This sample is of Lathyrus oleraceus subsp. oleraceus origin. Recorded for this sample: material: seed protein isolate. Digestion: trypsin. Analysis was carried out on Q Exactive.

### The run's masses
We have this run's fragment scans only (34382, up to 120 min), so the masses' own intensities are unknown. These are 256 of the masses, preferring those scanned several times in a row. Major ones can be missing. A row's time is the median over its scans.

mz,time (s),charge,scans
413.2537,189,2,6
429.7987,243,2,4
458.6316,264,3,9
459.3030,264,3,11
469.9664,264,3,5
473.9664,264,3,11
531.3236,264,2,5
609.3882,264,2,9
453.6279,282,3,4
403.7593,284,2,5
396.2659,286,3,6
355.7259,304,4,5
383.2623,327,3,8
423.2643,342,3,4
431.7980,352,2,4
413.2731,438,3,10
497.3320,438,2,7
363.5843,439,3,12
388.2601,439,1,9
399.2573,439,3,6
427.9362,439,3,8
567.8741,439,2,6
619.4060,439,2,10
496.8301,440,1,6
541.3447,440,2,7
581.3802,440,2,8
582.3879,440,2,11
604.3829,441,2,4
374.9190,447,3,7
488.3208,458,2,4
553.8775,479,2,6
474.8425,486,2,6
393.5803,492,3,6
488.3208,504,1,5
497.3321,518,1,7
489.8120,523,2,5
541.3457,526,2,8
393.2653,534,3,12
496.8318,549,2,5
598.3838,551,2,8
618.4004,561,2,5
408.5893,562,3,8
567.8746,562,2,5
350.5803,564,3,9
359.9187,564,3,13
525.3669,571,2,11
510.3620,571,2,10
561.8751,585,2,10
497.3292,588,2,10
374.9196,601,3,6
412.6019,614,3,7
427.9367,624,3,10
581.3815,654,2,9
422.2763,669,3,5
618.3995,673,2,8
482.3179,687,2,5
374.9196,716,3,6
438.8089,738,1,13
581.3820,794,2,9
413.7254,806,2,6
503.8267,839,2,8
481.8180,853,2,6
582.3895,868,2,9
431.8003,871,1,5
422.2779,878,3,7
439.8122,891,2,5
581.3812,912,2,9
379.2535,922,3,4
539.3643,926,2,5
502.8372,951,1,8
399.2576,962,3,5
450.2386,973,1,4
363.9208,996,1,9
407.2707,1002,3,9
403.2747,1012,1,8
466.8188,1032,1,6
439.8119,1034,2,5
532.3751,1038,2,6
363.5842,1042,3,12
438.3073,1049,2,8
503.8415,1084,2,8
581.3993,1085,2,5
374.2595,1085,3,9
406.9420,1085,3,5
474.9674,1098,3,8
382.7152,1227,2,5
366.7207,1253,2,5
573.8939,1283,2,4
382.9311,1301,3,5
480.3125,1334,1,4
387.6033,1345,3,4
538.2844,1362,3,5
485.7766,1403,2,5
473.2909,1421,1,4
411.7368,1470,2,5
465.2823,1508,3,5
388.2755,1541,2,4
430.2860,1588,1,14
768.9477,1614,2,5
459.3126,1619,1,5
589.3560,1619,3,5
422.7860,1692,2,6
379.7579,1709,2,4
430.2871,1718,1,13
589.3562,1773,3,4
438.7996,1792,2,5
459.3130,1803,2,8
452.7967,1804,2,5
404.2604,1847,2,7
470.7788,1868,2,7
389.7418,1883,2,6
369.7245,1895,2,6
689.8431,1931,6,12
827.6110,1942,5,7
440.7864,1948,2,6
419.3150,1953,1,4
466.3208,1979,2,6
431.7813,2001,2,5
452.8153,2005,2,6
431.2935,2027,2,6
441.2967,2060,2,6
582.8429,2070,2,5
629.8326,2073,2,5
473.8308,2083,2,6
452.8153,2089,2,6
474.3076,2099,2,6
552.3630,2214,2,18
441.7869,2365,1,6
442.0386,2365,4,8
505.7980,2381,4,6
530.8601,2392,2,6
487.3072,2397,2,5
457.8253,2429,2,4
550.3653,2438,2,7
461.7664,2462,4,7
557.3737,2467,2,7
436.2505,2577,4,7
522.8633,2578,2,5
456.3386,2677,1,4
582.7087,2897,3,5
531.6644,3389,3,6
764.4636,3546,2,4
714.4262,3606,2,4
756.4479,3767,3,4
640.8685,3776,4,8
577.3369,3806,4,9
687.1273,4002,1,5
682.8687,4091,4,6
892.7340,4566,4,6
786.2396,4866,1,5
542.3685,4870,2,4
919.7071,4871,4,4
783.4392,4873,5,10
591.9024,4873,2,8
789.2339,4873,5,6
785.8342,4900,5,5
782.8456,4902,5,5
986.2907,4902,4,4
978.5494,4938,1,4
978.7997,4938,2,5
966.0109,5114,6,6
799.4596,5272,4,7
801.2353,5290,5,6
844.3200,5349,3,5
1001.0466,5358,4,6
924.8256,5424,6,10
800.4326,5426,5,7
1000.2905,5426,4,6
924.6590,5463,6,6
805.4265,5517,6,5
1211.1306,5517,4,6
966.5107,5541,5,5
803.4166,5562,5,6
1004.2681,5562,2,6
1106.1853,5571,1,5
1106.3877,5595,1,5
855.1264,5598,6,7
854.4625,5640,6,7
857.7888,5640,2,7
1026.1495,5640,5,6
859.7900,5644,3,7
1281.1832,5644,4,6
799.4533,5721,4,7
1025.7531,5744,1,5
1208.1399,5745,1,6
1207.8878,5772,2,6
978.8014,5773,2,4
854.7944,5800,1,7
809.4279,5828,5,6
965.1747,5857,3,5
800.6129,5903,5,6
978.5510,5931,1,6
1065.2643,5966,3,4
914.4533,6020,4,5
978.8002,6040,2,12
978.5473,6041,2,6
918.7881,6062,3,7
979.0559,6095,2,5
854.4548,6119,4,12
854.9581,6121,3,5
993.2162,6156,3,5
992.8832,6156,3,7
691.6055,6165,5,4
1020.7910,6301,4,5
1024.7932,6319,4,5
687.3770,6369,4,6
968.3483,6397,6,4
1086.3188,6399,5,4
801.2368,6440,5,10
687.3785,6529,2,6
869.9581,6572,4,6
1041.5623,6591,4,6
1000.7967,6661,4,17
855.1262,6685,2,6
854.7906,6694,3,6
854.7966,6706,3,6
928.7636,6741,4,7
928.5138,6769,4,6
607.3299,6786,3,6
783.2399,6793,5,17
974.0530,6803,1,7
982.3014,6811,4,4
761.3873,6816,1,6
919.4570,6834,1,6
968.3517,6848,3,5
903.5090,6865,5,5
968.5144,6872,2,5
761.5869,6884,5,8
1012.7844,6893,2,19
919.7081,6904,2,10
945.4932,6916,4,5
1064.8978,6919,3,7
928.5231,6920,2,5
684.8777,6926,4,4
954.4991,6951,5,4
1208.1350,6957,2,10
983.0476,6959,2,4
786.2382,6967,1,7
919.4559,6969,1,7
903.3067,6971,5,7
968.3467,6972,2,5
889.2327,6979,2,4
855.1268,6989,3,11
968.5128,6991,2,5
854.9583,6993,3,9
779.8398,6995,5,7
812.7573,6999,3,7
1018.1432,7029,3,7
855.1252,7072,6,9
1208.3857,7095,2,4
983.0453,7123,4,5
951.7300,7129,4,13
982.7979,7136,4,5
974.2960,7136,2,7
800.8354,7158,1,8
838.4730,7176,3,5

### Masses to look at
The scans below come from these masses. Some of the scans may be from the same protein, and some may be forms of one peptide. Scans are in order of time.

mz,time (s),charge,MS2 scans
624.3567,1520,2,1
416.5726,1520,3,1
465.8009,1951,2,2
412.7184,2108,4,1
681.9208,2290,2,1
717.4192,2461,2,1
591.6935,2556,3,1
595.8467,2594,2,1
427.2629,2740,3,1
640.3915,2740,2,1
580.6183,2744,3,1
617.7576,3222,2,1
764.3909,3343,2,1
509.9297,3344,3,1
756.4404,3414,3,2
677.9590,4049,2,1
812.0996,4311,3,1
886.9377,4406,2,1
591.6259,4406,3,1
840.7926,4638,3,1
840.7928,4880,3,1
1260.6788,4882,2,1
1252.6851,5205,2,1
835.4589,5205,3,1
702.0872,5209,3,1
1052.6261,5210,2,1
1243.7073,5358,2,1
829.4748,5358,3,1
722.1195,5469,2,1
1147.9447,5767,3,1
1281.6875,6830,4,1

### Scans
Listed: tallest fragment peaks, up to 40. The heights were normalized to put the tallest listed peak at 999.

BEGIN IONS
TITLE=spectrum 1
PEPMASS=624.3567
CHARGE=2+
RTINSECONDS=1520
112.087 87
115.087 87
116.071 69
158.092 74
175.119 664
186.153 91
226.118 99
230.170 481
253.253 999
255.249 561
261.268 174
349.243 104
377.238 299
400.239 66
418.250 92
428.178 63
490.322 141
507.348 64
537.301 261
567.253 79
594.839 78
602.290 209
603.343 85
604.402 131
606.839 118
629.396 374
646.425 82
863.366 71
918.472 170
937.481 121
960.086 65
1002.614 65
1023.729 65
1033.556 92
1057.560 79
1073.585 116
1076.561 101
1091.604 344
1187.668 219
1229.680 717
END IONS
Likeliest peptide: [TMT6plex]-FIRPQSDR - 0.90
From: 60S ribosomal protein L32-1 (KIW84_034707, A0A9D4XZ51)
Marked peaks: 175.119 y1, 230.170 tag ion, 629.396 b3-NH3, 377.238 b1, 537.301 b7++, 602.290 y5, 490.322 b2, 1073.585 b7, 349.243 a1, 112.087 immonium R-NH3, 646.425 b3, 158.092 y1-NH3, 428.178 internal-PQSD

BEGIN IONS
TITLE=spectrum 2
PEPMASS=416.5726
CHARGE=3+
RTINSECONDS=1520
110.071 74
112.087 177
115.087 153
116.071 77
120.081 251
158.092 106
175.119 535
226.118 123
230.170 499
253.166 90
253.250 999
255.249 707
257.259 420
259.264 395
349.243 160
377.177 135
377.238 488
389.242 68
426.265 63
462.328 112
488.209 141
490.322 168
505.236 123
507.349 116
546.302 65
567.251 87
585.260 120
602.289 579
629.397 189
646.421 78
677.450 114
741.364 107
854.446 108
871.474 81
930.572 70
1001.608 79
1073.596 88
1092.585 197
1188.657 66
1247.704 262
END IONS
The same neutral mass as scan 1, in a different charge state and at about the same time. Shared peaks include scan 1's b1, b2, b3, b7, y1 and y5.
Likeliest peptide: [TMT6plex]-FIRPQSDR - 0.99
From: 60S ribosomal protein L32-1 (KIW84_034707, A0A9D4XZ51)
Marked peaks: 602.289 y5, 175.119 y1, 230.170 tag ion, 377.238 b1, 1247.704 prec, 120.081 immonium F, 629.397 b3-NH3, 112.087 immonium R-NH3, 490.322 b2, 349.243 a1, 488.209 y4-NH3, 377.177 y3, 226.118 internal-PQ, 505.236 y4, 585.260 y5-NH3, 462.328 a2, 854.446 y7-NH3, 741.364 y6-NH3, 158.092 y1-NH3, 1073.596 b7, 871.474 y7, 646.421 b3

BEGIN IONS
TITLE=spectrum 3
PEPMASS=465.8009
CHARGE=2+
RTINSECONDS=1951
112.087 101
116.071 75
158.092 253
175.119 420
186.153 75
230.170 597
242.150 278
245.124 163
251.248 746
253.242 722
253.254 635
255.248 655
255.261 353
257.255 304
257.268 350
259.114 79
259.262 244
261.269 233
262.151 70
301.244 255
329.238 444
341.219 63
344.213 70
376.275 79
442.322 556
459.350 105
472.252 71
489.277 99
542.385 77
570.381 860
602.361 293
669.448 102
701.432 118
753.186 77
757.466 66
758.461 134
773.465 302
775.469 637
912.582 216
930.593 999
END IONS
Likeliest peptide: [TMT6plex]-VIAGVSR - 0.99
From: Uncharacterized protein (KIW84_057965, A0A9D4X7L3)
Marked peaks: 930.593 prec, 570.381 b4, 230.170 tag ion, 442.322 b2, 329.238 b1, 175.119 y1, 602.361 y6, 242.150 internal-IAG, 301.244 a1, 158.092 y1-NH3, 245.124 y2-NH3, 669.448 b5, 112.087 immonium R-NH3, 489.277 y5, 542.385 a4, 472.252 y5-NH3, 262.151 y2, 341.219 internal-IAGV

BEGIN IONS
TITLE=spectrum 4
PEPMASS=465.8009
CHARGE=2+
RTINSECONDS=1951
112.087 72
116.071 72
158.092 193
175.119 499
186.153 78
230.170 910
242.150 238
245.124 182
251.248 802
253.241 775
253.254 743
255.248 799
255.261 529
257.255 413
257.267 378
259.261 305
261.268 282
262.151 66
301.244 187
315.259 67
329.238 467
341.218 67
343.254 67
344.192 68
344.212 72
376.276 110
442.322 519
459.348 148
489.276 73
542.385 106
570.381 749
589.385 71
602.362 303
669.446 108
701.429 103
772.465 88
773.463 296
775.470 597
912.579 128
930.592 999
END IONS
The same precursor as scan 3 and at about the same time. The peaks in common include scan 3's b1, b2, b4, b5, y1, y2, y5 and y6.
Likeliest peptide: [TMT6plex]-VIAGVSR - 0.99
From: Uncharacterized protein (KIW84_057965, A0A9D4X7L3)
Marked peaks: 930.592 prec, 230.170 tag ion, 570.381 b4, 442.322 b2, 175.119 y1, 329.238 b1, 602.362 y6, 242.150 internal-IAG, 158.092 y1-NH3, 301.244 a1, 245.124 y2-NH3, 669.446 b5, 542.385 a4, 489.276 y5, 112.087 immonium R-NH3, 344.192 y3-NH3, 341.218 internal-IAGV, 262.151 y2

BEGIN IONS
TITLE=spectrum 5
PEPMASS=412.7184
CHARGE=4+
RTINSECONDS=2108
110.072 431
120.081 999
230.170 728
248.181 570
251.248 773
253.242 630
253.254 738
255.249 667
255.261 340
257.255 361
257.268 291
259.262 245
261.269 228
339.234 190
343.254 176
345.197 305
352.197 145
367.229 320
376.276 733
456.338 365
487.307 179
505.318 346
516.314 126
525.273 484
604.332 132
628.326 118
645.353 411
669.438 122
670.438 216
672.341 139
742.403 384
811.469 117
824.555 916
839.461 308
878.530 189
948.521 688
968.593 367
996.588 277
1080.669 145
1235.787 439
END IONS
Likeliest peptide: [+229.1629]-N[+0.9840]GSRPPHFC[+45.9877]K[+229.1629] - 0.90
From: Protein component of the small (40S) ribosomal subunit (KIW84_056181, A0A9D4WYM3)
Marked peaks: 120.081 immonium F, 376.276 y1, 230.170 tag ion, 525.273 y2, 110.072 immonium H, 645.353 b4, 742.403 b5, 839.461 b6, 345.197 b1, 672.341 y3, 628.326 b4-NH3

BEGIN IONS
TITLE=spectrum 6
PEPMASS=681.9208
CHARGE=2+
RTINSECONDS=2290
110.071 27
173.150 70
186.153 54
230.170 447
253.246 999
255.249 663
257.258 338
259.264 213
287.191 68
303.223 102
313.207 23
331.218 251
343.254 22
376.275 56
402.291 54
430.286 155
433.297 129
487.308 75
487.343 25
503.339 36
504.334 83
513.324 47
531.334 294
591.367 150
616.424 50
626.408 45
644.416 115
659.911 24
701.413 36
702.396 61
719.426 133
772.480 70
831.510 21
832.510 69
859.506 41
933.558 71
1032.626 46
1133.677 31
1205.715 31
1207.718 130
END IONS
Likeliest peptide: [TMT6plex]-TVTIQSAGK[TMT6plex] - 0.99
From: 60S ribosomal protein L28-2 (KIW84_058102, A0A9D5ANL3)
Marked peaks: 230.170 tag ion, 531.334 b3, 331.218 b1, 430.286 b2, 591.367 y4, 719.426 y5, 433.297 y2, 644.416 b4, 303.223 a1, 504.334 y3, 487.308 y3-NH3, 933.558 y7, 772.480 b5, 832.510 y6, 702.396 y5-NH3, 376.275 y1, 402.291 a2, 616.424 a4, 513.324 b3-H2O, 1032.626 y8, 626.408 b4-H2O, 859.506 b6, 503.339 a3, 701.413 y5-H2O, 831.510 a6

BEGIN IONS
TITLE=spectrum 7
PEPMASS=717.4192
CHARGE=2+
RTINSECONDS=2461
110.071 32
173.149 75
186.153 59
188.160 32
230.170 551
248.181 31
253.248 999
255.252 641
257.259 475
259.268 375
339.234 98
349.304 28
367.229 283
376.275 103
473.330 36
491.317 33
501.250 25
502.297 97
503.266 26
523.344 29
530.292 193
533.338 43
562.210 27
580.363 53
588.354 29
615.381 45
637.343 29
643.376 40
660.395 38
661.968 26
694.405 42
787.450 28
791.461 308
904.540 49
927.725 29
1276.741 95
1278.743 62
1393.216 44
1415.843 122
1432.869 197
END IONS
Likeliest peptide: [TMT6plex]-HYLPNGFK[TMT6plex] - 0.99
From: 60S ribosomal protein L32-1 (KIW84_034707, A0A9D4XZ51)
Marked peaks: 230.170 tag ion, 791.461 y5, 367.229 b1, 530.292 b2, 376.275 y1, 339.234 a1, 502.297 a2, 580.363 y3, 904.540 y6, 615.381 a3, 694.405 y4, 643.376 b3, 110.071 immonium H, 523.344 y2

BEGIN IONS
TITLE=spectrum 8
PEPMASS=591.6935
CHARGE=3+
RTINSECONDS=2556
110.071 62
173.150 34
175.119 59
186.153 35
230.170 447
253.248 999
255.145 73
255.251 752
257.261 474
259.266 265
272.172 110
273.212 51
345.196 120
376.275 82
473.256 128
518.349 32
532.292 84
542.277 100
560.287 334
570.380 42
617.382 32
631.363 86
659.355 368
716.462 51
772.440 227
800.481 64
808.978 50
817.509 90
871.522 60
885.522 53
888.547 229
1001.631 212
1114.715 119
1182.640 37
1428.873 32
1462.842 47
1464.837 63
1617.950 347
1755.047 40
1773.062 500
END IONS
Likeliest peptide: [TMT6plex]-DQSVLLATSK[TMT6plex]PR - 0.99
From: 60S ribosomal protein L28-2 (KIW84_058102, A0A9D5ANL3)
Marked peaks: 1773.062 prec, 230.170 tag ion, 659.355 b4, 560.287 b3, 888.547 y6, 772.440 b5, 1001.631 y7, 473.256 b2, 345.196 b1, 1114.715 y8, 272.172 y2, 542.277 b3-H2O, 817.509 y5, 631.363 a4, 532.292 a3, 255.145 y2-NH3, 800.481 y5-NH3, 871.522 y6-NH3, 175.119 y1, 885.522 b6, 716.462 y4, 1428.873 y11, 617.382 internal-ATSK[TMT6plex]

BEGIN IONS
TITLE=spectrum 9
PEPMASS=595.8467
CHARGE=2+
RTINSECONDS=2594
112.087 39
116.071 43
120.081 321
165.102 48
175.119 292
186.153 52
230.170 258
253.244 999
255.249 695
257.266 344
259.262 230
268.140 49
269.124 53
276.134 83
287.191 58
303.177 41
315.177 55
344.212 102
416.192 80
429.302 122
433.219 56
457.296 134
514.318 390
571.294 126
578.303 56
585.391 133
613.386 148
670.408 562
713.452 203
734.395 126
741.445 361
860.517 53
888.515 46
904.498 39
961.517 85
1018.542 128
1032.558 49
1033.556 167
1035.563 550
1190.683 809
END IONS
Likeliest peptide: [TMT6plex]-GGLGVGAFQR - 0.99
From: Protein component of the small (40S) ribosomal subunit (KIW84_056181, A0A9D4WYM3)
Marked peaks: 1190.683 prec, 670.408 b6, 514.318 b4, 741.445 b7, 120.081 immonium F, 175.119 y1, 230.170 tag ion, 713.452 a7, 613.386 b5, 457.296 b3, 585.391 a5, 734.395 y7, 429.302 a3, 344.212 b2, 276.134 internal-GAF, 287.191 b1, 578.303 y5, 433.219 y3-NH3, 860.517 a8, 888.515 b8, 303.177 y2, 904.498 y9, 112.087 immonium R-NH3

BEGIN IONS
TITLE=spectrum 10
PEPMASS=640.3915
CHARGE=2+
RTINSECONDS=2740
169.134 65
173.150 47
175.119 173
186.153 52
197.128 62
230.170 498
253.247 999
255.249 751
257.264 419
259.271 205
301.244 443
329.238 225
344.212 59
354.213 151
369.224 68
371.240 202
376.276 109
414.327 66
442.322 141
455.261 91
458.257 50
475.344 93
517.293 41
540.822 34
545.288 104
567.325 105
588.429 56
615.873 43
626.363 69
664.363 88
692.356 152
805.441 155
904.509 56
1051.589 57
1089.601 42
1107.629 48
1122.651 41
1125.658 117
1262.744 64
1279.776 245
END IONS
Likeliest peptide: [TMT6plex]-NNSFLVK[TMT6plex] - 0.90
From: 60S ribosomal protein L28-2 (KIW84_058102, A0A9D5ANL3)
Marked peaks: 230.170 tag ion, 1279.776 prec, 805.441 b5, 692.356 b4, 376.276 y1, 545.288 b3, 475.344 y2, 664.363 a4, 344.212 b1, 904.509 b6, 588.429 y3, 458.257 b2, 517.293 a3

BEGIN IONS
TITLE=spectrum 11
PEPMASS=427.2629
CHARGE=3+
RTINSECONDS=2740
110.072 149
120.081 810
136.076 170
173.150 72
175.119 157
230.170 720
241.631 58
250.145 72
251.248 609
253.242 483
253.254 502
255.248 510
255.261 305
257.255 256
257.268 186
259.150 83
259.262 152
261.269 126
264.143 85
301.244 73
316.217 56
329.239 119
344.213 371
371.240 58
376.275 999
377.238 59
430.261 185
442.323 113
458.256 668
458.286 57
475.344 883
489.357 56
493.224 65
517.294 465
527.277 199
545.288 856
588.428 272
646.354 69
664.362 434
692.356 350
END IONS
Same neutral mass as scan 10, at another charge and at about the same time. Shared peaks include scan 10's b1, b2, b3, b4, y1, y2 and y3.
Likeliest peptide: [TMT6plex]-NNSFLVK[TMT6plex] - 0.99
From: 60S ribosomal protein L28-2 (KIW84_058102, A0A9D5ANL3)
Marked peaks: 376.275 y1, 475.344 y2, 545.288 b3, 120.081 immonium F, 230.170 tag ion, 458.256 b2, 517.294 a3, 664.362 a4, 344.213 b1, 692.356 b4, 588.428 y3, 527.277 b3-H2O, 430.261 a2, 316.217 a1

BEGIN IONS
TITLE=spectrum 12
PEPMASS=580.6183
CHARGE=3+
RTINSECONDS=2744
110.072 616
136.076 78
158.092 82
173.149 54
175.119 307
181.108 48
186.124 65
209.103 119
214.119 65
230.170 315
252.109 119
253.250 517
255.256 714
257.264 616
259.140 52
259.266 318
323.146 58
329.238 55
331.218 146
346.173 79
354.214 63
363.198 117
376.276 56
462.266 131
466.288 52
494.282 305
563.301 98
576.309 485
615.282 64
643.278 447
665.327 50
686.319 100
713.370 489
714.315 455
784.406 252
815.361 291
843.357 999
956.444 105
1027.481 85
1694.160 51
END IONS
Likeliest peptide: [+229.1629]-TYC[+45.9877]AEIAHNVSTR - 0.90
From: 60S ribosomal protein L32-1 (KIW84_034707, A0A9D4XZ51)
Marked peaks: 843.357 b5, 110.072 immonium H, 713.370 y6, 576.309 y5, 714.315 b4, 643.278 b3, 230.170 tag ion, 175.119 y1, 494.282 b2, 815.361 a5, 784.406 y7, 331.218 b1, 462.266 y4, 209.103 internal-AH, 252.109 internal-HN, 363.198 y3, 956.444 b6, 686.319 a4, 1027.481 b7, 158.092 y1-NH3, 346.173 y3-NH3, 136.076 immonium Y, 186.124 internal-NV-CO, 214.119 internal-NV, 615.282 a3, 323.146 internal-AHN, 259.140 y2-NH3, 466.288 a2, 181.108 internal-AH-CO

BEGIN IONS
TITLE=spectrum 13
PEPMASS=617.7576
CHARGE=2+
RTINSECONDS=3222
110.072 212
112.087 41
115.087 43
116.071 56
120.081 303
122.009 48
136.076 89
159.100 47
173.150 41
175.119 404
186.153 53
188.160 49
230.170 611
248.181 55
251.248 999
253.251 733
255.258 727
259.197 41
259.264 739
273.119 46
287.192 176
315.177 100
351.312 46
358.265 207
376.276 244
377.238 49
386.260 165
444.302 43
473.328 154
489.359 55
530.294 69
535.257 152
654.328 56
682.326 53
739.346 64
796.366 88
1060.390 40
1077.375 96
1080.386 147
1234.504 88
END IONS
Likeliest peptide: [+229.1629]-GVC[+45.9877]FGGC[+45.9877]DR - 0.90
From: Defensin-like protein 230 (PI230, Q01783)
Marked peaks: 230.170 tag ion, 175.119 y1, 120.081 immonium F, 358.265 a2, 287.192 b1, 386.260 b2, 535.257 b3, 1234.504 prec, 796.366 b6, 739.346 b5, 654.328 a4, 682.326 b4, 273.119 y2-NH3, 259.197 a1, 112.087 immonium R-NH3, 1060.390 b8

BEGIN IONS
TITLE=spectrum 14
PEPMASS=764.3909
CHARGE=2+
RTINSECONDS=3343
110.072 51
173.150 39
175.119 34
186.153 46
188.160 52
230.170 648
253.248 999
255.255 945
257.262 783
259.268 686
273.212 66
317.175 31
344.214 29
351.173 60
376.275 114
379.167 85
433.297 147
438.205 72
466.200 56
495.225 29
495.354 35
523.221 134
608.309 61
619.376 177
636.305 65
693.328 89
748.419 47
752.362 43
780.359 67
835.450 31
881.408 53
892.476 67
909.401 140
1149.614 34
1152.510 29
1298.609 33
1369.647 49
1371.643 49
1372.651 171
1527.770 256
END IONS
Likeliest peptide: [+229.1629]-C[+45.9877]SGLGSEWGK[+229.1629] - 0.90
From: Succinate dehydrogenase subunit 5, mitochondrial (KIW84_060315, A0A9D5A0T2)
Marked peaks: 230.170 tag ion, 1527.770 prec, 619.376 y3, 433.297 y2, 909.401 b7, 523.221 b3, 376.275 y1, 693.328 b5, 379.167 b1, 438.205 a2, 780.359 b6, 892.476 y6, 636.305 b4, 608.309 a4, 351.173 a1, 466.200 b2, 881.408 a7, 748.419 y4, 752.362 a6, 1149.614 y9, 835.450 y5, 1152.510 b9, 495.225 a3

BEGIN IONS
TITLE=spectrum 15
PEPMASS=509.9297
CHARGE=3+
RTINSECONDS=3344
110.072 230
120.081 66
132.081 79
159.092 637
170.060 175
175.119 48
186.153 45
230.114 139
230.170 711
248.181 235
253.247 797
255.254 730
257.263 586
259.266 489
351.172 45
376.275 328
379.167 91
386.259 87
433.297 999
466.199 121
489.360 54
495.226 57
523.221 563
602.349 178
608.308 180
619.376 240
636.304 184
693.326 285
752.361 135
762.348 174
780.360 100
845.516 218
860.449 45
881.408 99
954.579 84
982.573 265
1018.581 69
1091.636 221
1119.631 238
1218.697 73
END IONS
The same neutral mass as scan 14, at another charge and at about the same time. Shared peaks include that scan's b2, b3, b4, b5, b6, y1, y2 and y3.
Likeliest peptide: [+229.1629]-C[+45.9877]SGLGSEWGK[+229.1629] - 0.90
From: Succinate dehydrogenase subunit 5, mitochondrial (KIW84_060315, A0A9D5A0T2)
Marked peaks: 433.297 y2, 230.170 tag ion, 159.092 immonium W, 523.221 b3, 376.275 y1, 693.326 b5, 619.376 y3, 636.304 b4, 608.308 a4, 602.349 y3-NH3, 762.348 b6-H2O, 752.361 a6, 466.199 b2, 780.360 b6, 379.167 b1, 495.226 a3, 351.172 a1

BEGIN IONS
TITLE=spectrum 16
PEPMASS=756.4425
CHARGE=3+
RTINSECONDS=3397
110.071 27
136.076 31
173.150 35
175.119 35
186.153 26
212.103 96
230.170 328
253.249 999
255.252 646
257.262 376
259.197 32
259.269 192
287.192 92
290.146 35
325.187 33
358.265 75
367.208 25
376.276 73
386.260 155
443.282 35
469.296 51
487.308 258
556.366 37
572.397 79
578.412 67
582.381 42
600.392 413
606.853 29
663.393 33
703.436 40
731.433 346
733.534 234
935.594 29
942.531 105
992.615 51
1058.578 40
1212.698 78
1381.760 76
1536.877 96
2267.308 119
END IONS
Likeliest peptide: [TMT6plex]-GVTLMPNIGYGSDK[TMT6plex]K[TMT6plex] - 0.99
From: 60S ribosomal protein L32-1 (KIW84_034707, A0A9D4XZ51)
Marked peaks: 600.392 b4, 731.433 b5, 230.170 tag ion, 487.308 b3, 733.534 y2, 386.260 b2, 2267.308 prec, 942.531 b7, 1536.877 y10, 287.192 b1, 572.397 a4, 1212.698 y7, 358.265 a2, 376.276 y1, 992.615 y5, 469.296 b3-H2O, 582.381 b4-H2O, 703.436 a5, 325.187 internal-PNI, 663.393 y8++, 259.197 a1, 136.076 immonium Y, 606.853 y7++, 935.594 y4

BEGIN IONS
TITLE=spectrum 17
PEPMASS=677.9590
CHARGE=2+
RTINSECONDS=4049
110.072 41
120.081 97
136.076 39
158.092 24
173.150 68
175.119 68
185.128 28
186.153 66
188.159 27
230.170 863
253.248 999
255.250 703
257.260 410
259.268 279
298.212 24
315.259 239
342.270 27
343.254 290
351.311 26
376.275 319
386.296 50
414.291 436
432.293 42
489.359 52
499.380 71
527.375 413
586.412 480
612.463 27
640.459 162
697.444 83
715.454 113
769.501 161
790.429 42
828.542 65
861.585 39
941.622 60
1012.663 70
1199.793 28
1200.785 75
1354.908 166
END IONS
Likeliest peptide: [TMT6plex]-IALIEPLK[TMT6plex] - 0.99
From: Cullin-associated NEDD8-dissociated protein 1 (KIW84_040019, A0A9D4X8W1)
Marked peaks: 230.170 tag ion, 586.412 y3, 414.291 b2, 527.375 b3, 376.275 y1, 343.254 b1, 315.259 a1, 1354.908 prec, 640.459 b4, 769.501 b5, 715.454 y4, 697.444 y4-H2O, 499.380 a3, 1012.663 y7, 828.542 y5, 941.622 y6, 489.359 y2, 386.296 a2, 185.128 internal-AL, 612.463 a4, 298.212 internal-ALI

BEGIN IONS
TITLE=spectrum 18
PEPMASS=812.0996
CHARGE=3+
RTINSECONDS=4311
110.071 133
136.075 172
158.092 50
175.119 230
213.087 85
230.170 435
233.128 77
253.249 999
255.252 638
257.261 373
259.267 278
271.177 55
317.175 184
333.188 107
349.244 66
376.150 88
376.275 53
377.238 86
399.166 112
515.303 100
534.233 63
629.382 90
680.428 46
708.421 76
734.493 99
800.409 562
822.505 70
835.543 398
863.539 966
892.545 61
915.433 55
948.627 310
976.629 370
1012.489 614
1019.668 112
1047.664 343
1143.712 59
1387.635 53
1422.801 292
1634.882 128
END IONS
Likeliest peptide: [TMT6plex]-FK[TMT6plex]ELAPYDPDWYYIR - 0.99
From: Protein component of the small (40S) ribosomal subunit (KIW84_056181, A0A9D4WYM3)
Marked peaks: 863.539 b3, 1012.489 y7, 800.409 y5, 230.170 tag ion, 835.543 a3, 976.629 b4, 1047.664 b5, 948.627 a4, 1422.801 b8, 175.119 y1, 136.075 immonium Y, 1634.882 b10, 1019.668 a5, 399.166 internal-PDW, 734.493 b2, 376.150 internal-PYD, 377.238 b1, 213.087 internal-DP, 349.244 a1, 915.433 y6, 271.177 y2-NH3, 1387.635 y10, 158.092 y1-NH3

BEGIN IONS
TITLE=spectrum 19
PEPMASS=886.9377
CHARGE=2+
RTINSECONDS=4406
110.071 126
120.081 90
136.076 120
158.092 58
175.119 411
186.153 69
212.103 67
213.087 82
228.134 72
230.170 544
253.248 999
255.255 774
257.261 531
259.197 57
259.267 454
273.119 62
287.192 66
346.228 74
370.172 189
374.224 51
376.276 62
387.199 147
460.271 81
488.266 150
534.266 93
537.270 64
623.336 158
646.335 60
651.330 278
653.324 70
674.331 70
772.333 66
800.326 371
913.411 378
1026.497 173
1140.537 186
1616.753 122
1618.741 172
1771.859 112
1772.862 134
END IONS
Likeliest peptide: [+229.1629]-GSNYC[+45.9877]LINVFPDR - 0.90
From: Probable N-acetyl-gamma-glutamyl-phosphate reductase, chloroplastic (KIW84_063014, A0A9D5A921)
Marked peaks: 230.170 tag ion, 175.119 y1, 913.411 b6, 800.326 b5, 651.330 b4, 370.172 y3-NH3, 1140.537 b8, 1026.497 b7, 623.336 a4, 488.266 b3, 387.199 y3, 1772.862 prec, 136.076 immonium Y, 534.266 y4, 120.081 immonium F, 460.271 a3, 346.228 a2, 287.192 b1, 772.333 a5, 273.119 y2-NH3, 158.092 y1-NH3, 259.197 a1, 374.224 b2

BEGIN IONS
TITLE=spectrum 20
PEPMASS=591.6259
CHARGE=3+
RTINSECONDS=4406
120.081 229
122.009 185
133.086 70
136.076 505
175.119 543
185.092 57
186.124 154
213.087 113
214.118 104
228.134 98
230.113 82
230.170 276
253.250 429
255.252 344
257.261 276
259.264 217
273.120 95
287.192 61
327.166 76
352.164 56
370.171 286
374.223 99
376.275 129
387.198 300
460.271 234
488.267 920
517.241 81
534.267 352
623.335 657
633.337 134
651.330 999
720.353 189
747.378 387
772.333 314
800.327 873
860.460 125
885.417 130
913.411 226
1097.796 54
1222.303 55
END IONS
Same neutral mass as scan 19, at another charge and at about the same time. Shared peaks include that scan's b2, b3, b4, b5, b6, y1, y3 and y4.
Likeliest peptide: [+229.1629]-GSNYC[+45.9877]LINVFPDR - 0.90
From: Probable N-acetyl-gamma-glutamyl-phosphate reductase, chloroplastic (KIW84_063014, A0A9D5A921)
Marked peaks: 651.330 b4, 488.267 b3, 800.327 b5, 623.335 a4, 175.119 y1, 136.076 immonium Y, 747.378 y6, 534.267 y4, 772.333 a5, 387.198 y3, 370.171 y3-NH3, 230.170 tag ion, 460.271 a3, 120.081 immonium F, 913.411 b6, 186.124 internal-NV-CO, 633.337 y5, 885.417 a6, 860.460 y7, 213.087 internal-PD, 214.118 internal-NV, 374.223 b2, 228.134 internal-IN, 273.120 y2-NH3, 517.241 y4-NH3, 287.192 b1, 185.092 internal-PD-CO

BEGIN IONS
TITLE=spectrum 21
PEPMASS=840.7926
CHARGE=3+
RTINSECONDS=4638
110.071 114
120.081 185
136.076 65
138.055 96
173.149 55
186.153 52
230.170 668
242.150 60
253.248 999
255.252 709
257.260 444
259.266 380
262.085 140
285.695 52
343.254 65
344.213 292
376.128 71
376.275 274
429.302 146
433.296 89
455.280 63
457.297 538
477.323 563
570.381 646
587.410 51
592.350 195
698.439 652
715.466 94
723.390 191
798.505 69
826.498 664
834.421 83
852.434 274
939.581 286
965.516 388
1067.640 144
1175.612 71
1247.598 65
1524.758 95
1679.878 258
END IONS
Likeliest peptide: [TMT6plex]-NILQQLQNM[Oxidation]NIIEMDTK[TMT6plex] - 0.99
From: Protein component of the small (40S) ribosomal subunit (KIW84_056181, A0A9D4WYM3)
Marked peaks: 230.170 tag ion, 826.498 b5, 698.439 b4, 570.381 b3, 477.323 y2, 457.297 b2, 965.516 y6, 344.213 b1, 939.581 b6, 376.275 y1, 852.434 y5, 592.350 y3, 723.390 y4, 429.302 a2, 1067.640 b7, 262.085 internal-NM[Oxidation], 834.421 y5-H2O, 376.128 internal-NM[Oxidation]N, 1175.612 y8-NH3, 798.505 a5, 242.150 internal-LQ

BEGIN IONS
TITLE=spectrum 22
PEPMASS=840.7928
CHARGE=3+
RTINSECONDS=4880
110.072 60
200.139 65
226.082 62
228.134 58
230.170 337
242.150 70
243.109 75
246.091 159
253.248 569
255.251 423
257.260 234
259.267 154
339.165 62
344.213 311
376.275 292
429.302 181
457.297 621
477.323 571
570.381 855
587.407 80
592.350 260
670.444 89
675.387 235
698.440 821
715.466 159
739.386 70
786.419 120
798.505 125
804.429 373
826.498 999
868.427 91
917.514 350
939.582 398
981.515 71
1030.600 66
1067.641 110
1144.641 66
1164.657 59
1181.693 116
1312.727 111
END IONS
Same precursor as scan 21, but 4 min later. A modification may sit on another residue here, which would move the fragments between the two sites. Recurring here: scan 21's b3, b4, b5, b6, b7, y1, y2 and y3.
Likeliest peptide: [TMT6plex]-NILQQLQNMNIIEM[Oxidation]DTK[TMT6plex] - 0.99
From: Protein component of the small (40S) ribosomal subunit (KIW84_056181, A0A9D4WYM3)
Marked peaks: 826.498 b5, 570.381 b3, 698.440 b4, 457.297 b2, 477.323 y2, 939.582 b6, 804.429 y5-CH4SO, 917.514 y6-CH4SO, 230.170 tag ion, 344.213 b1, 376.275 y1, 592.350 y3, 675.387 y4-CH4SO, 429.302 a2, 246.091 internal-NM, 798.505 a5, 1181.693 b8, 1312.727 b9, 1067.641 b7, 868.427 y5, 670.444 a4, 243.109 internal-QN, 981.515 y6, 739.386 y4, 242.150 internal-LQ, 1030.600 y7-CH4SO, 1144.641 y8-CH4SO, 200.139 internal-NI-CO, 1164.657 b8-NH3, 228.134 internal-NI

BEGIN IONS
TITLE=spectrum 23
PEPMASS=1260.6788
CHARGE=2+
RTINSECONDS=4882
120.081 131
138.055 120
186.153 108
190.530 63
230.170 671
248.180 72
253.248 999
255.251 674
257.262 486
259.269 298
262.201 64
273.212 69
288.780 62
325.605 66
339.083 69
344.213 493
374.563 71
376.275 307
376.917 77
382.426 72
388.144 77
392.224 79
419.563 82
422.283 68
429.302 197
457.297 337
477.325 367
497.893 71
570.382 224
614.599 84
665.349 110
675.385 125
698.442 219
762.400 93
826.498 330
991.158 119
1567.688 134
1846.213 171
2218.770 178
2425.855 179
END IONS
Likeliest peptide: [TMT6plex]-NILQQLQNM[Oxidation]NIIEMDTK[TMT6plex] - 0.45; [TMT6plex]-NILQQLQNMNIIEM[Oxidation]DTK[TMT6plex] - 0.45
From: Protein component of the small (40S) ribosomal subunit (KIW84_056181, A0A9D4WYM3)
Marked peaks under the best match: 230.170 tag ion, 344.213 b1, 477.325 y2, 457.297 b2, 826.498 b5, 376.275 y1, 570.382 b3, 698.442 b4, 429.302 a2

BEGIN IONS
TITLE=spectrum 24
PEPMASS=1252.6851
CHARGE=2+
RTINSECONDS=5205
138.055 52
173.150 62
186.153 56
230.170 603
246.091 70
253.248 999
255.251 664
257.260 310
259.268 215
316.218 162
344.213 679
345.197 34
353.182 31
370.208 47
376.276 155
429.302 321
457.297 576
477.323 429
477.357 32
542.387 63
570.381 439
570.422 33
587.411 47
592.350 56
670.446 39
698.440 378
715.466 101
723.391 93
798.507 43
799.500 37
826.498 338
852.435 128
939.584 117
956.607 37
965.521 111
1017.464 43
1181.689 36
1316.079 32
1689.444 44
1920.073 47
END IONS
Relative to scan 21, the neutral mass is about 16.00 Da lighter. Recurring here: scan 21's b5, b6, y1, y2, y3, y4, y5 and y6.
Likeliest peptide: [TMT6plex]-NILQQLQNMNIIEMDTK[TMT6plex] - 0.99
From: Protein component of the small (40S) ribosomal subunit (KIW84_056181, A0A9D4WYM3)
Marked peaks: 344.213 b1, 230.170 tag ion, 457.297 b2, 570.381 b3, 477.323 y2, 698.440 b4, 826.498 b5, 429.302 a2, 316.218 a1, 376.276 y1, 852.435 y5, 939.584 b6, 965.521 y6, 723.391 y4, 246.091 internal-NM, 542.387 a3, 592.350 y3, 370.208 internal-LQQ, 798.507 a5, 670.446 a4, 1181.689 b8

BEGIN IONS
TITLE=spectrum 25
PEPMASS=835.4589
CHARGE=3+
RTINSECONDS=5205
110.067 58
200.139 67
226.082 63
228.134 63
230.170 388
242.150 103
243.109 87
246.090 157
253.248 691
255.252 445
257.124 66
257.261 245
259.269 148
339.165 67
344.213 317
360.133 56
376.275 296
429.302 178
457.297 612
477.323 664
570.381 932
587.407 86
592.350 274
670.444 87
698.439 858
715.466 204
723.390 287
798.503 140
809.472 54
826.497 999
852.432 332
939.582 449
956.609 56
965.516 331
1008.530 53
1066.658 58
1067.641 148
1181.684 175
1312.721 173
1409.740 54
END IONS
Same neutral mass as scan 24, in a different charge state and at about the same time. The peaks in common include that scan's b6, b8, y1, y2, y3, y4, y5 and y6.
Likeliest peptide: [TMT6plex]-NILQQLQNMNIIEMDTK[TMT6plex] - 0.99
From: Protein component of the small (40S) ribosomal subunit (KIW84_056181, A0A9D4WYM3)
Marked peaks: 826.497 b5, 570.381 b3, 698.439 b4, 477.323 y2, 457.297 b2, 939.582 b6, 230.170 tag ion, 852.432 y5, 965.516 y6, 344.213 b1, 376.275 y1, 723.390 y4, 592.350 y3, 429.302 a2, 1181.684 b8, 1312.721 b9, 246.090 internal-NM, 1067.641 b7, 798.503 a5, 242.150 internal-LQ, 670.444 a4, 243.109 internal-QN, 200.139 internal-NI-CO, 257.124 internal-QQ, 228.134 internal-NI, 360.133 internal-NMN, 809.472 b5-NH3, 1409.740 b10-NH3

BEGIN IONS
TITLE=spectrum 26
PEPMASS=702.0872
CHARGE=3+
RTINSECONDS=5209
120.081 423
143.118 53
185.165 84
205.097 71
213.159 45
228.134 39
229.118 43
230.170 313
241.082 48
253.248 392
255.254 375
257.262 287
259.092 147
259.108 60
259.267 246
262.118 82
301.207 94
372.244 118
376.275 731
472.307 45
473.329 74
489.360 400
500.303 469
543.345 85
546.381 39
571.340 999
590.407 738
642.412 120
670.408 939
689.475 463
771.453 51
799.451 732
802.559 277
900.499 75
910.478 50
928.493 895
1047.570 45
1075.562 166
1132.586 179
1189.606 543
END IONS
Likeliest peptide: [TMT6plex]-AAQAVEEFGGILVTLK[TMT6plex] - 0.99
From: Succinate dehydrogenase subunit 5, mitochondrial (KIW84_060315, A0A9D5A0T2)
Marked peaks: 571.340 b4, 670.408 b5, 928.493 b7, 590.407 y3, 799.451 b6, 376.275 y1, 1189.606 b10, 500.303 b3, 689.475 y4, 120.081 immonium F, 489.360 y2, 230.170 tag ion, 802.559 y5, 1132.586 b9, 1075.562 b8, 259.092 internal-EE, 642.412 a5, 372.244 b2, 301.207 b1, 543.345 a4, 185.165 internal-LV-CO, 262.118 internal-FGG, 900.499 a7, 205.097 internal-FG, 771.453 a6, 910.478 b7-H2O, 241.082 internal-EE-H2O, 213.159 internal-LV, 1047.570 a8, 472.307 a3, 229.118 internal-VE, 228.134 internal-GGI

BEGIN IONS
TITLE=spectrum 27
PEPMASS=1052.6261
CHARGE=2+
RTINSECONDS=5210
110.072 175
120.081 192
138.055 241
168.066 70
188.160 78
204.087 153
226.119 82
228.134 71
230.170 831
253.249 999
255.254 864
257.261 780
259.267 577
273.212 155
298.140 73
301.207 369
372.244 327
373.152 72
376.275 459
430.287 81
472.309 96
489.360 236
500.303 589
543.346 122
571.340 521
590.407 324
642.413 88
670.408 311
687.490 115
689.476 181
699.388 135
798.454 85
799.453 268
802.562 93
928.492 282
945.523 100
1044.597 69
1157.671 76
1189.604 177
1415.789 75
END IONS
The same neutral mass as scan 26, in a different charge state and at about the same time. Shared peaks include that scan's b6, b7, b10, y1, y2, y3, y4 and y5.
Likeliest peptide: [TMT6plex]-AAQAVEEFGGILVTLK[TMT6plex] - 0.99
From: Succinate dehydrogenase subunit 5, mitochondrial (KIW84_060315, A0A9D5A0T2)
Marked peaks: 230.170 tag ion, 500.303 b3, 571.340 b4, 376.275 y1, 301.207 b1, 372.244 b2, 590.407 y3, 670.408 b5, 928.492 b7, 799.453 b6, 489.360 y2, 120.081 immonium F, 689.476 y4, 1189.604 b10, 273.212 a1, 543.346 a4, 472.309 a3, 802.562 y5, 642.413 a5, 228.134 internal-GGI

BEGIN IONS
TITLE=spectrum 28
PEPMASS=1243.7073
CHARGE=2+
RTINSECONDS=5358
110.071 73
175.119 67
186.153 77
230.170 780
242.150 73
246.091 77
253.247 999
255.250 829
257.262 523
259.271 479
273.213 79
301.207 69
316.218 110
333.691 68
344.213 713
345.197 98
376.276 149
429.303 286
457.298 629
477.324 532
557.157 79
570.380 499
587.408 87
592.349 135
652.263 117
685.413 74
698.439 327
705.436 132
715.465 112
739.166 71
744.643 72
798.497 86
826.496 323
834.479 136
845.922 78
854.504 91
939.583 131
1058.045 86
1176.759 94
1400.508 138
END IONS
Likeliest peptide: [TMT6plex]-NILQQLQNMNLIELDTK[TMT6plex] - 0.99
From: a variant or close relative of Protein component of the small (40S) ribosomal subunit (KIW84_056181, A0A9D4WYM3)
Marked peaks: 230.170 tag ion, 344.213 b1, 457.298 b2, 477.324 y2, 570.380 b3, 698.439 b4, 826.496 b5, 429.303 a2, 376.276 y1, 834.479 y5, 592.349 y3, 705.436 y4, 939.583 b6, 316.218 a1, 246.091 internal-NM, 242.150 internal-LQ

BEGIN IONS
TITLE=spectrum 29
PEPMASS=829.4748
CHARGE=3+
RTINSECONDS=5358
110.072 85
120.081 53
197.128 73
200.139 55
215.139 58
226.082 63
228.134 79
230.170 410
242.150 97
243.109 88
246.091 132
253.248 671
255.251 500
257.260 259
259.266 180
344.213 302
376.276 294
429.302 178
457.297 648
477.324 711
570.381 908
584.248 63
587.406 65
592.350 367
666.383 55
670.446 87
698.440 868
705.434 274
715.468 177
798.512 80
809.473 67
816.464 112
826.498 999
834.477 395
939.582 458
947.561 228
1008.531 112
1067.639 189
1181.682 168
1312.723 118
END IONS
The same neutral mass as scan 28, at another charge and at about the same time. Shared peaks include scan 28's b4, b5, b6, y1, y2, y3, y4 and y5.
Likeliest peptide: [TMT6plex]-NILQQLQNMNLIELDTK[TMT6plex] - 0.99
From: a variant or close relative of Protein component of the small (40S) ribosomal subunit (KIW84_056181, A0A9D4WYM3)
Marked peaks: 826.498 b5, 570.381 b3, 698.440 b4, 477.324 y2, 457.297 b2, 939.582 b6, 230.170 tag ion, 834.477 y5, 592.350 y3, 344.213 b1, 376.276 y1, 705.434 y4, 947.561 y6, 1067.639 b7, 429.302 a2, 1181.682 b8, 246.091 internal-NM, 1312.723 b9, 816.464 y5-H2O, 242.150 internal-LQ, 243.109 internal-QN, 670.446 a4, 228.134 internal-NL, 809.473 b5-NH3, 200.139 internal-NL-CO

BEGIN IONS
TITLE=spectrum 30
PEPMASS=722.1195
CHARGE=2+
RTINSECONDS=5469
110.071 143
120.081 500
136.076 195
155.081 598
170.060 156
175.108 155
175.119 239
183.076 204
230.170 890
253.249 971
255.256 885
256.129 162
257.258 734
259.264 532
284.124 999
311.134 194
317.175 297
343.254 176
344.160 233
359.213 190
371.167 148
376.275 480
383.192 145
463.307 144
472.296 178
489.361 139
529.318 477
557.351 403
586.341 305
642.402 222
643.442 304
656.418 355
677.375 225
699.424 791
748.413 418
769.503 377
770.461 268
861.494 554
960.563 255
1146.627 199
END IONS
Likeliest peptide: no peptide assigned

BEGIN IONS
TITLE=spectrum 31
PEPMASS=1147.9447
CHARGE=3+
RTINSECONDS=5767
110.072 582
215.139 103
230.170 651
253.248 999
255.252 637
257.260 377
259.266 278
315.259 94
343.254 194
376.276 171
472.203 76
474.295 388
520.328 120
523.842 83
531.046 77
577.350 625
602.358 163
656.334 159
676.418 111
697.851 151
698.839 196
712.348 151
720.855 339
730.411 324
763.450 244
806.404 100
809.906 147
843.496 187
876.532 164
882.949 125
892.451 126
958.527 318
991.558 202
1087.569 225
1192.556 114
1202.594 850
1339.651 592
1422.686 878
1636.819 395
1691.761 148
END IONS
Likeliest peptide: [TMT6plex]-IMQQIDEDHTLTQLANAWLDLSVGGSK[TMT6plex] - 0.99
From: Coatomer subunit epsilon (KIW84_014512, A0A9D5BNB9)
Marked peaks: 1422.686 b10-H2O, 1202.594 b8, 230.170 tag ion, 577.350 y4, 1339.651 b9, 110.072 immonium H, 1636.819 b12-H2O, 474.295 b2, 720.855 b10++, 730.411 b4, 958.527 b6, 763.450 y6, 1087.569 b7, 991.558 y8, 343.254 b1, 843.496 b5, 376.276 y1, 876.532 y7, 602.358 b3, 882.949 b13-H2O++, 520.328 y3, 676.418 y5, 215.139 internal-TL, 315.259 a1

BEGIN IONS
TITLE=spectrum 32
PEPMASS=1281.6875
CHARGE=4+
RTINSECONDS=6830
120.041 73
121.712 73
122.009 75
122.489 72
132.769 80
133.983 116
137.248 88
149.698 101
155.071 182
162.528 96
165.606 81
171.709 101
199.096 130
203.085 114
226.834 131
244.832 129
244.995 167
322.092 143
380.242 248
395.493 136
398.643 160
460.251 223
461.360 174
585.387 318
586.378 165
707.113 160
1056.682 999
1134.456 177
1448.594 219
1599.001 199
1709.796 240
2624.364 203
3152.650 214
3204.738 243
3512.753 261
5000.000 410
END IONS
Likeliest peptide: not identified

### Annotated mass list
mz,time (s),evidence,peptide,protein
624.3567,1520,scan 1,[TMT6plex]-FIRPQSDR,60S ribosomal protein L32-1 (A0A9D4XZ51)
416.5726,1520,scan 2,[TMT6plex]-FIRPQSDR,60S ribosomal protein L32-1 (A0A9D4XZ51)
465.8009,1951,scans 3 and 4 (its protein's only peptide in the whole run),[TMT6plex]-VIAGVSR,Uncharacterized protein (A0A9D4X7L3) (rests on one peptide)
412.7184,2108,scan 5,[+229.1629]-N[+0.9840]GSRPPHFC[+45.9877]K[+229.1629],Protein component of the small (40S) ribosomal subunit (A0A9D4WYM3)
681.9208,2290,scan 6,[TMT6plex]-TVTIQSAGK[TMT6plex],60S ribosomal protein L28-2 (A0A9D5ANL3)
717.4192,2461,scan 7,[TMT6plex]-HYLPNGFK[TMT6plex],60S ribosomal protein L32-1 (A0A9D4XZ51)
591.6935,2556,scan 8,[TMT6plex]-DQSVLLATSK[TMT6plex]PR,60S ribosomal protein L28-2 (A0A9D5ANL3)
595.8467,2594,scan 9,[TMT6plex]-GGLGVGAFQR,Protein component of the small (40S) ribosomal subunit (A0A9D4WYM3)
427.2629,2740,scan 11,[TMT6plex]-NNSFLVK[TMT6plex],60S ribosomal protein L28-2 (A0A9D5ANL3)
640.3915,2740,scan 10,[TMT6plex]-NNSFLVK[TMT6plex],60S ribosomal protein L28-2 (A0A9D5ANL3)
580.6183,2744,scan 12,[+229.1629]-TYC[+45.9877]AEIAHNVSTR,60S ribosomal protein L32-1 (A0A9D4XZ51)
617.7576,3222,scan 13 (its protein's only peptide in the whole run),[+229.1629]-GVC[+45.9877]FGGC[+45.9877]DR,PI230 (rests on one peptide)
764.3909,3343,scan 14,[+229.1629]-C[+45.9877]SGLGSEWGK[+229.1629],"Succinate dehydrogenase subunit 5, mitochondrial (A0A9D5A0T2)"
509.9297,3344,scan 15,[+229.1629]-C[+45.9877]SGLGSEWGK[+229.1629],"Succinate dehydrogenase subunit 5, mitochondrial (A0A9D5A0T2)"
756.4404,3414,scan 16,[TMT6plex]-GVTLMPNIGYGSDK[TMT6plex]K[TMT6plex],60S ribosomal protein L32-1 (A0A9D4XZ51)
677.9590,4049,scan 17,[TMT6plex]-IALIEPLK[TMT6plex],Cullin-associated NEDD8-dissociated protein 1 (A0A9D4X8W1)
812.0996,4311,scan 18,[TMT6plex]-FK[TMT6plex]ELAPYDPDWYYIR,Protein component of the small (40S) ribosomal subunit (A0A9D4WYM3)
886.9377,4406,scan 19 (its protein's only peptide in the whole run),[+229.1629]-GSNYC[+45.9877]LINVFPDR,"Probable N-acetyl-gamma-glutamyl-phosphate reductase, chloroplastic (A0A9D5A921) (rests on one peptide)"
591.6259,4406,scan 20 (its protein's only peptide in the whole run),[+229.1629]-GSNYC[+45.9877]LINVFPDR,"Probable N-acetyl-gamma-glutamyl-phosphate reductase, chloroplastic (A0A9D5A921) (rests on one peptide)"
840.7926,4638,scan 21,[TMT6plex]-NILQQLQNM[Oxidation]NIIEMDTK[TMT6plex],Protein component of the small (40S) ribosomal subunit (A0A9D4WYM3)
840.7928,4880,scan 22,[TMT6plex]-NILQQLQNMNIIEM[Oxidation]DTK[TMT6plex],Protein component of the small (40S) ribosomal subunit (A0A9D4WYM3)
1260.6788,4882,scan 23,[TMT6plex]-NILQQLQNM[Oxidation]NIIEMDTK[TMT6plex] (site uncertain),Protein component of the small (40S) ribosomal subunit (A0A9D4WYM3)
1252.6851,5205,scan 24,[TMT6plex]-NILQQLQNMNIIEMDTK[TMT6plex],Protein component of the small (40S) ribosomal subunit (A0A9D4WYM3)
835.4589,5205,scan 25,[TMT6plex]-NILQQLQNMNIIEMDTK[TMT6plex],Protein component of the small (40S) ribosomal subunit (A0A9D4WYM3)
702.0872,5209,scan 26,[TMT6plex]-AAQAVEEFGGILVTLK[TMT6plex],"Succinate dehydrogenase subunit 5, mitochondrial (A0A9D5A0T2)"
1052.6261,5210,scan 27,[TMT6plex]-AAQAVEEFGGILVTLK[TMT6plex],"Succinate dehydrogenase subunit 5, mitochondrial (A0A9D5A0T2)"
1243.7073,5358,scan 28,[TMT6plex]-NILQQLQNMNLIELDTK[TMT6plex],a variant or close relative of Protein component of the small (40S) ribosomal subunit (A0A9D4WYM3)
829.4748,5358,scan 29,[TMT6plex]-NILQQLQNMNLIELDTK[TMT6plex],a variant or close relative of Protein component of the small (40S) ribosomal subunit (A0A9D4WYM3)
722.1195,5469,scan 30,unassigned,-
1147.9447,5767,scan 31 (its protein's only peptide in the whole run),[TMT6plex]-IMQQIDEDHTLTQLANAWLDLSVGGSK[TMT6plex],Coatomer subunit epsilon (A0A9D5BNB9) (rests on one peptide)
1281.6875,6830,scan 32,unassigned,-

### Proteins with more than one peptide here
- Scans 1, 2, 7, 12 and 16: 4 peptides of 60S ribosomal protein L32-1 (KIW84_034707, A0A9D4XZ51). These scans cover residues 154-161, 185-199, 202-209 and 228-240 of its 269 residues.
- Scans 5, 9, 18, 21, 22, 23, 24, 25, 28 and 29: 5 peptides of Protein component of the small (40S) ribosomal subunit (KIW84_056181, A0A9D4WYM3) or of its close relatives.
- Scans 6, 8, 10 and 11: 3 peptides of 60S ribosomal protein L28-2 (KIW84_058102, A0A9D5ANL3). These scans cover residues 48-54 and 88-108 of its 175 residues.
- Scans 14, 15, 26 and 27: 2 peptides of Succinate dehydrogenase subunit 5, mitochondrial (KIW84_060315, A0A9D5A0T2). These scans cover residues 131-146 and 211-220 of its 285 residues.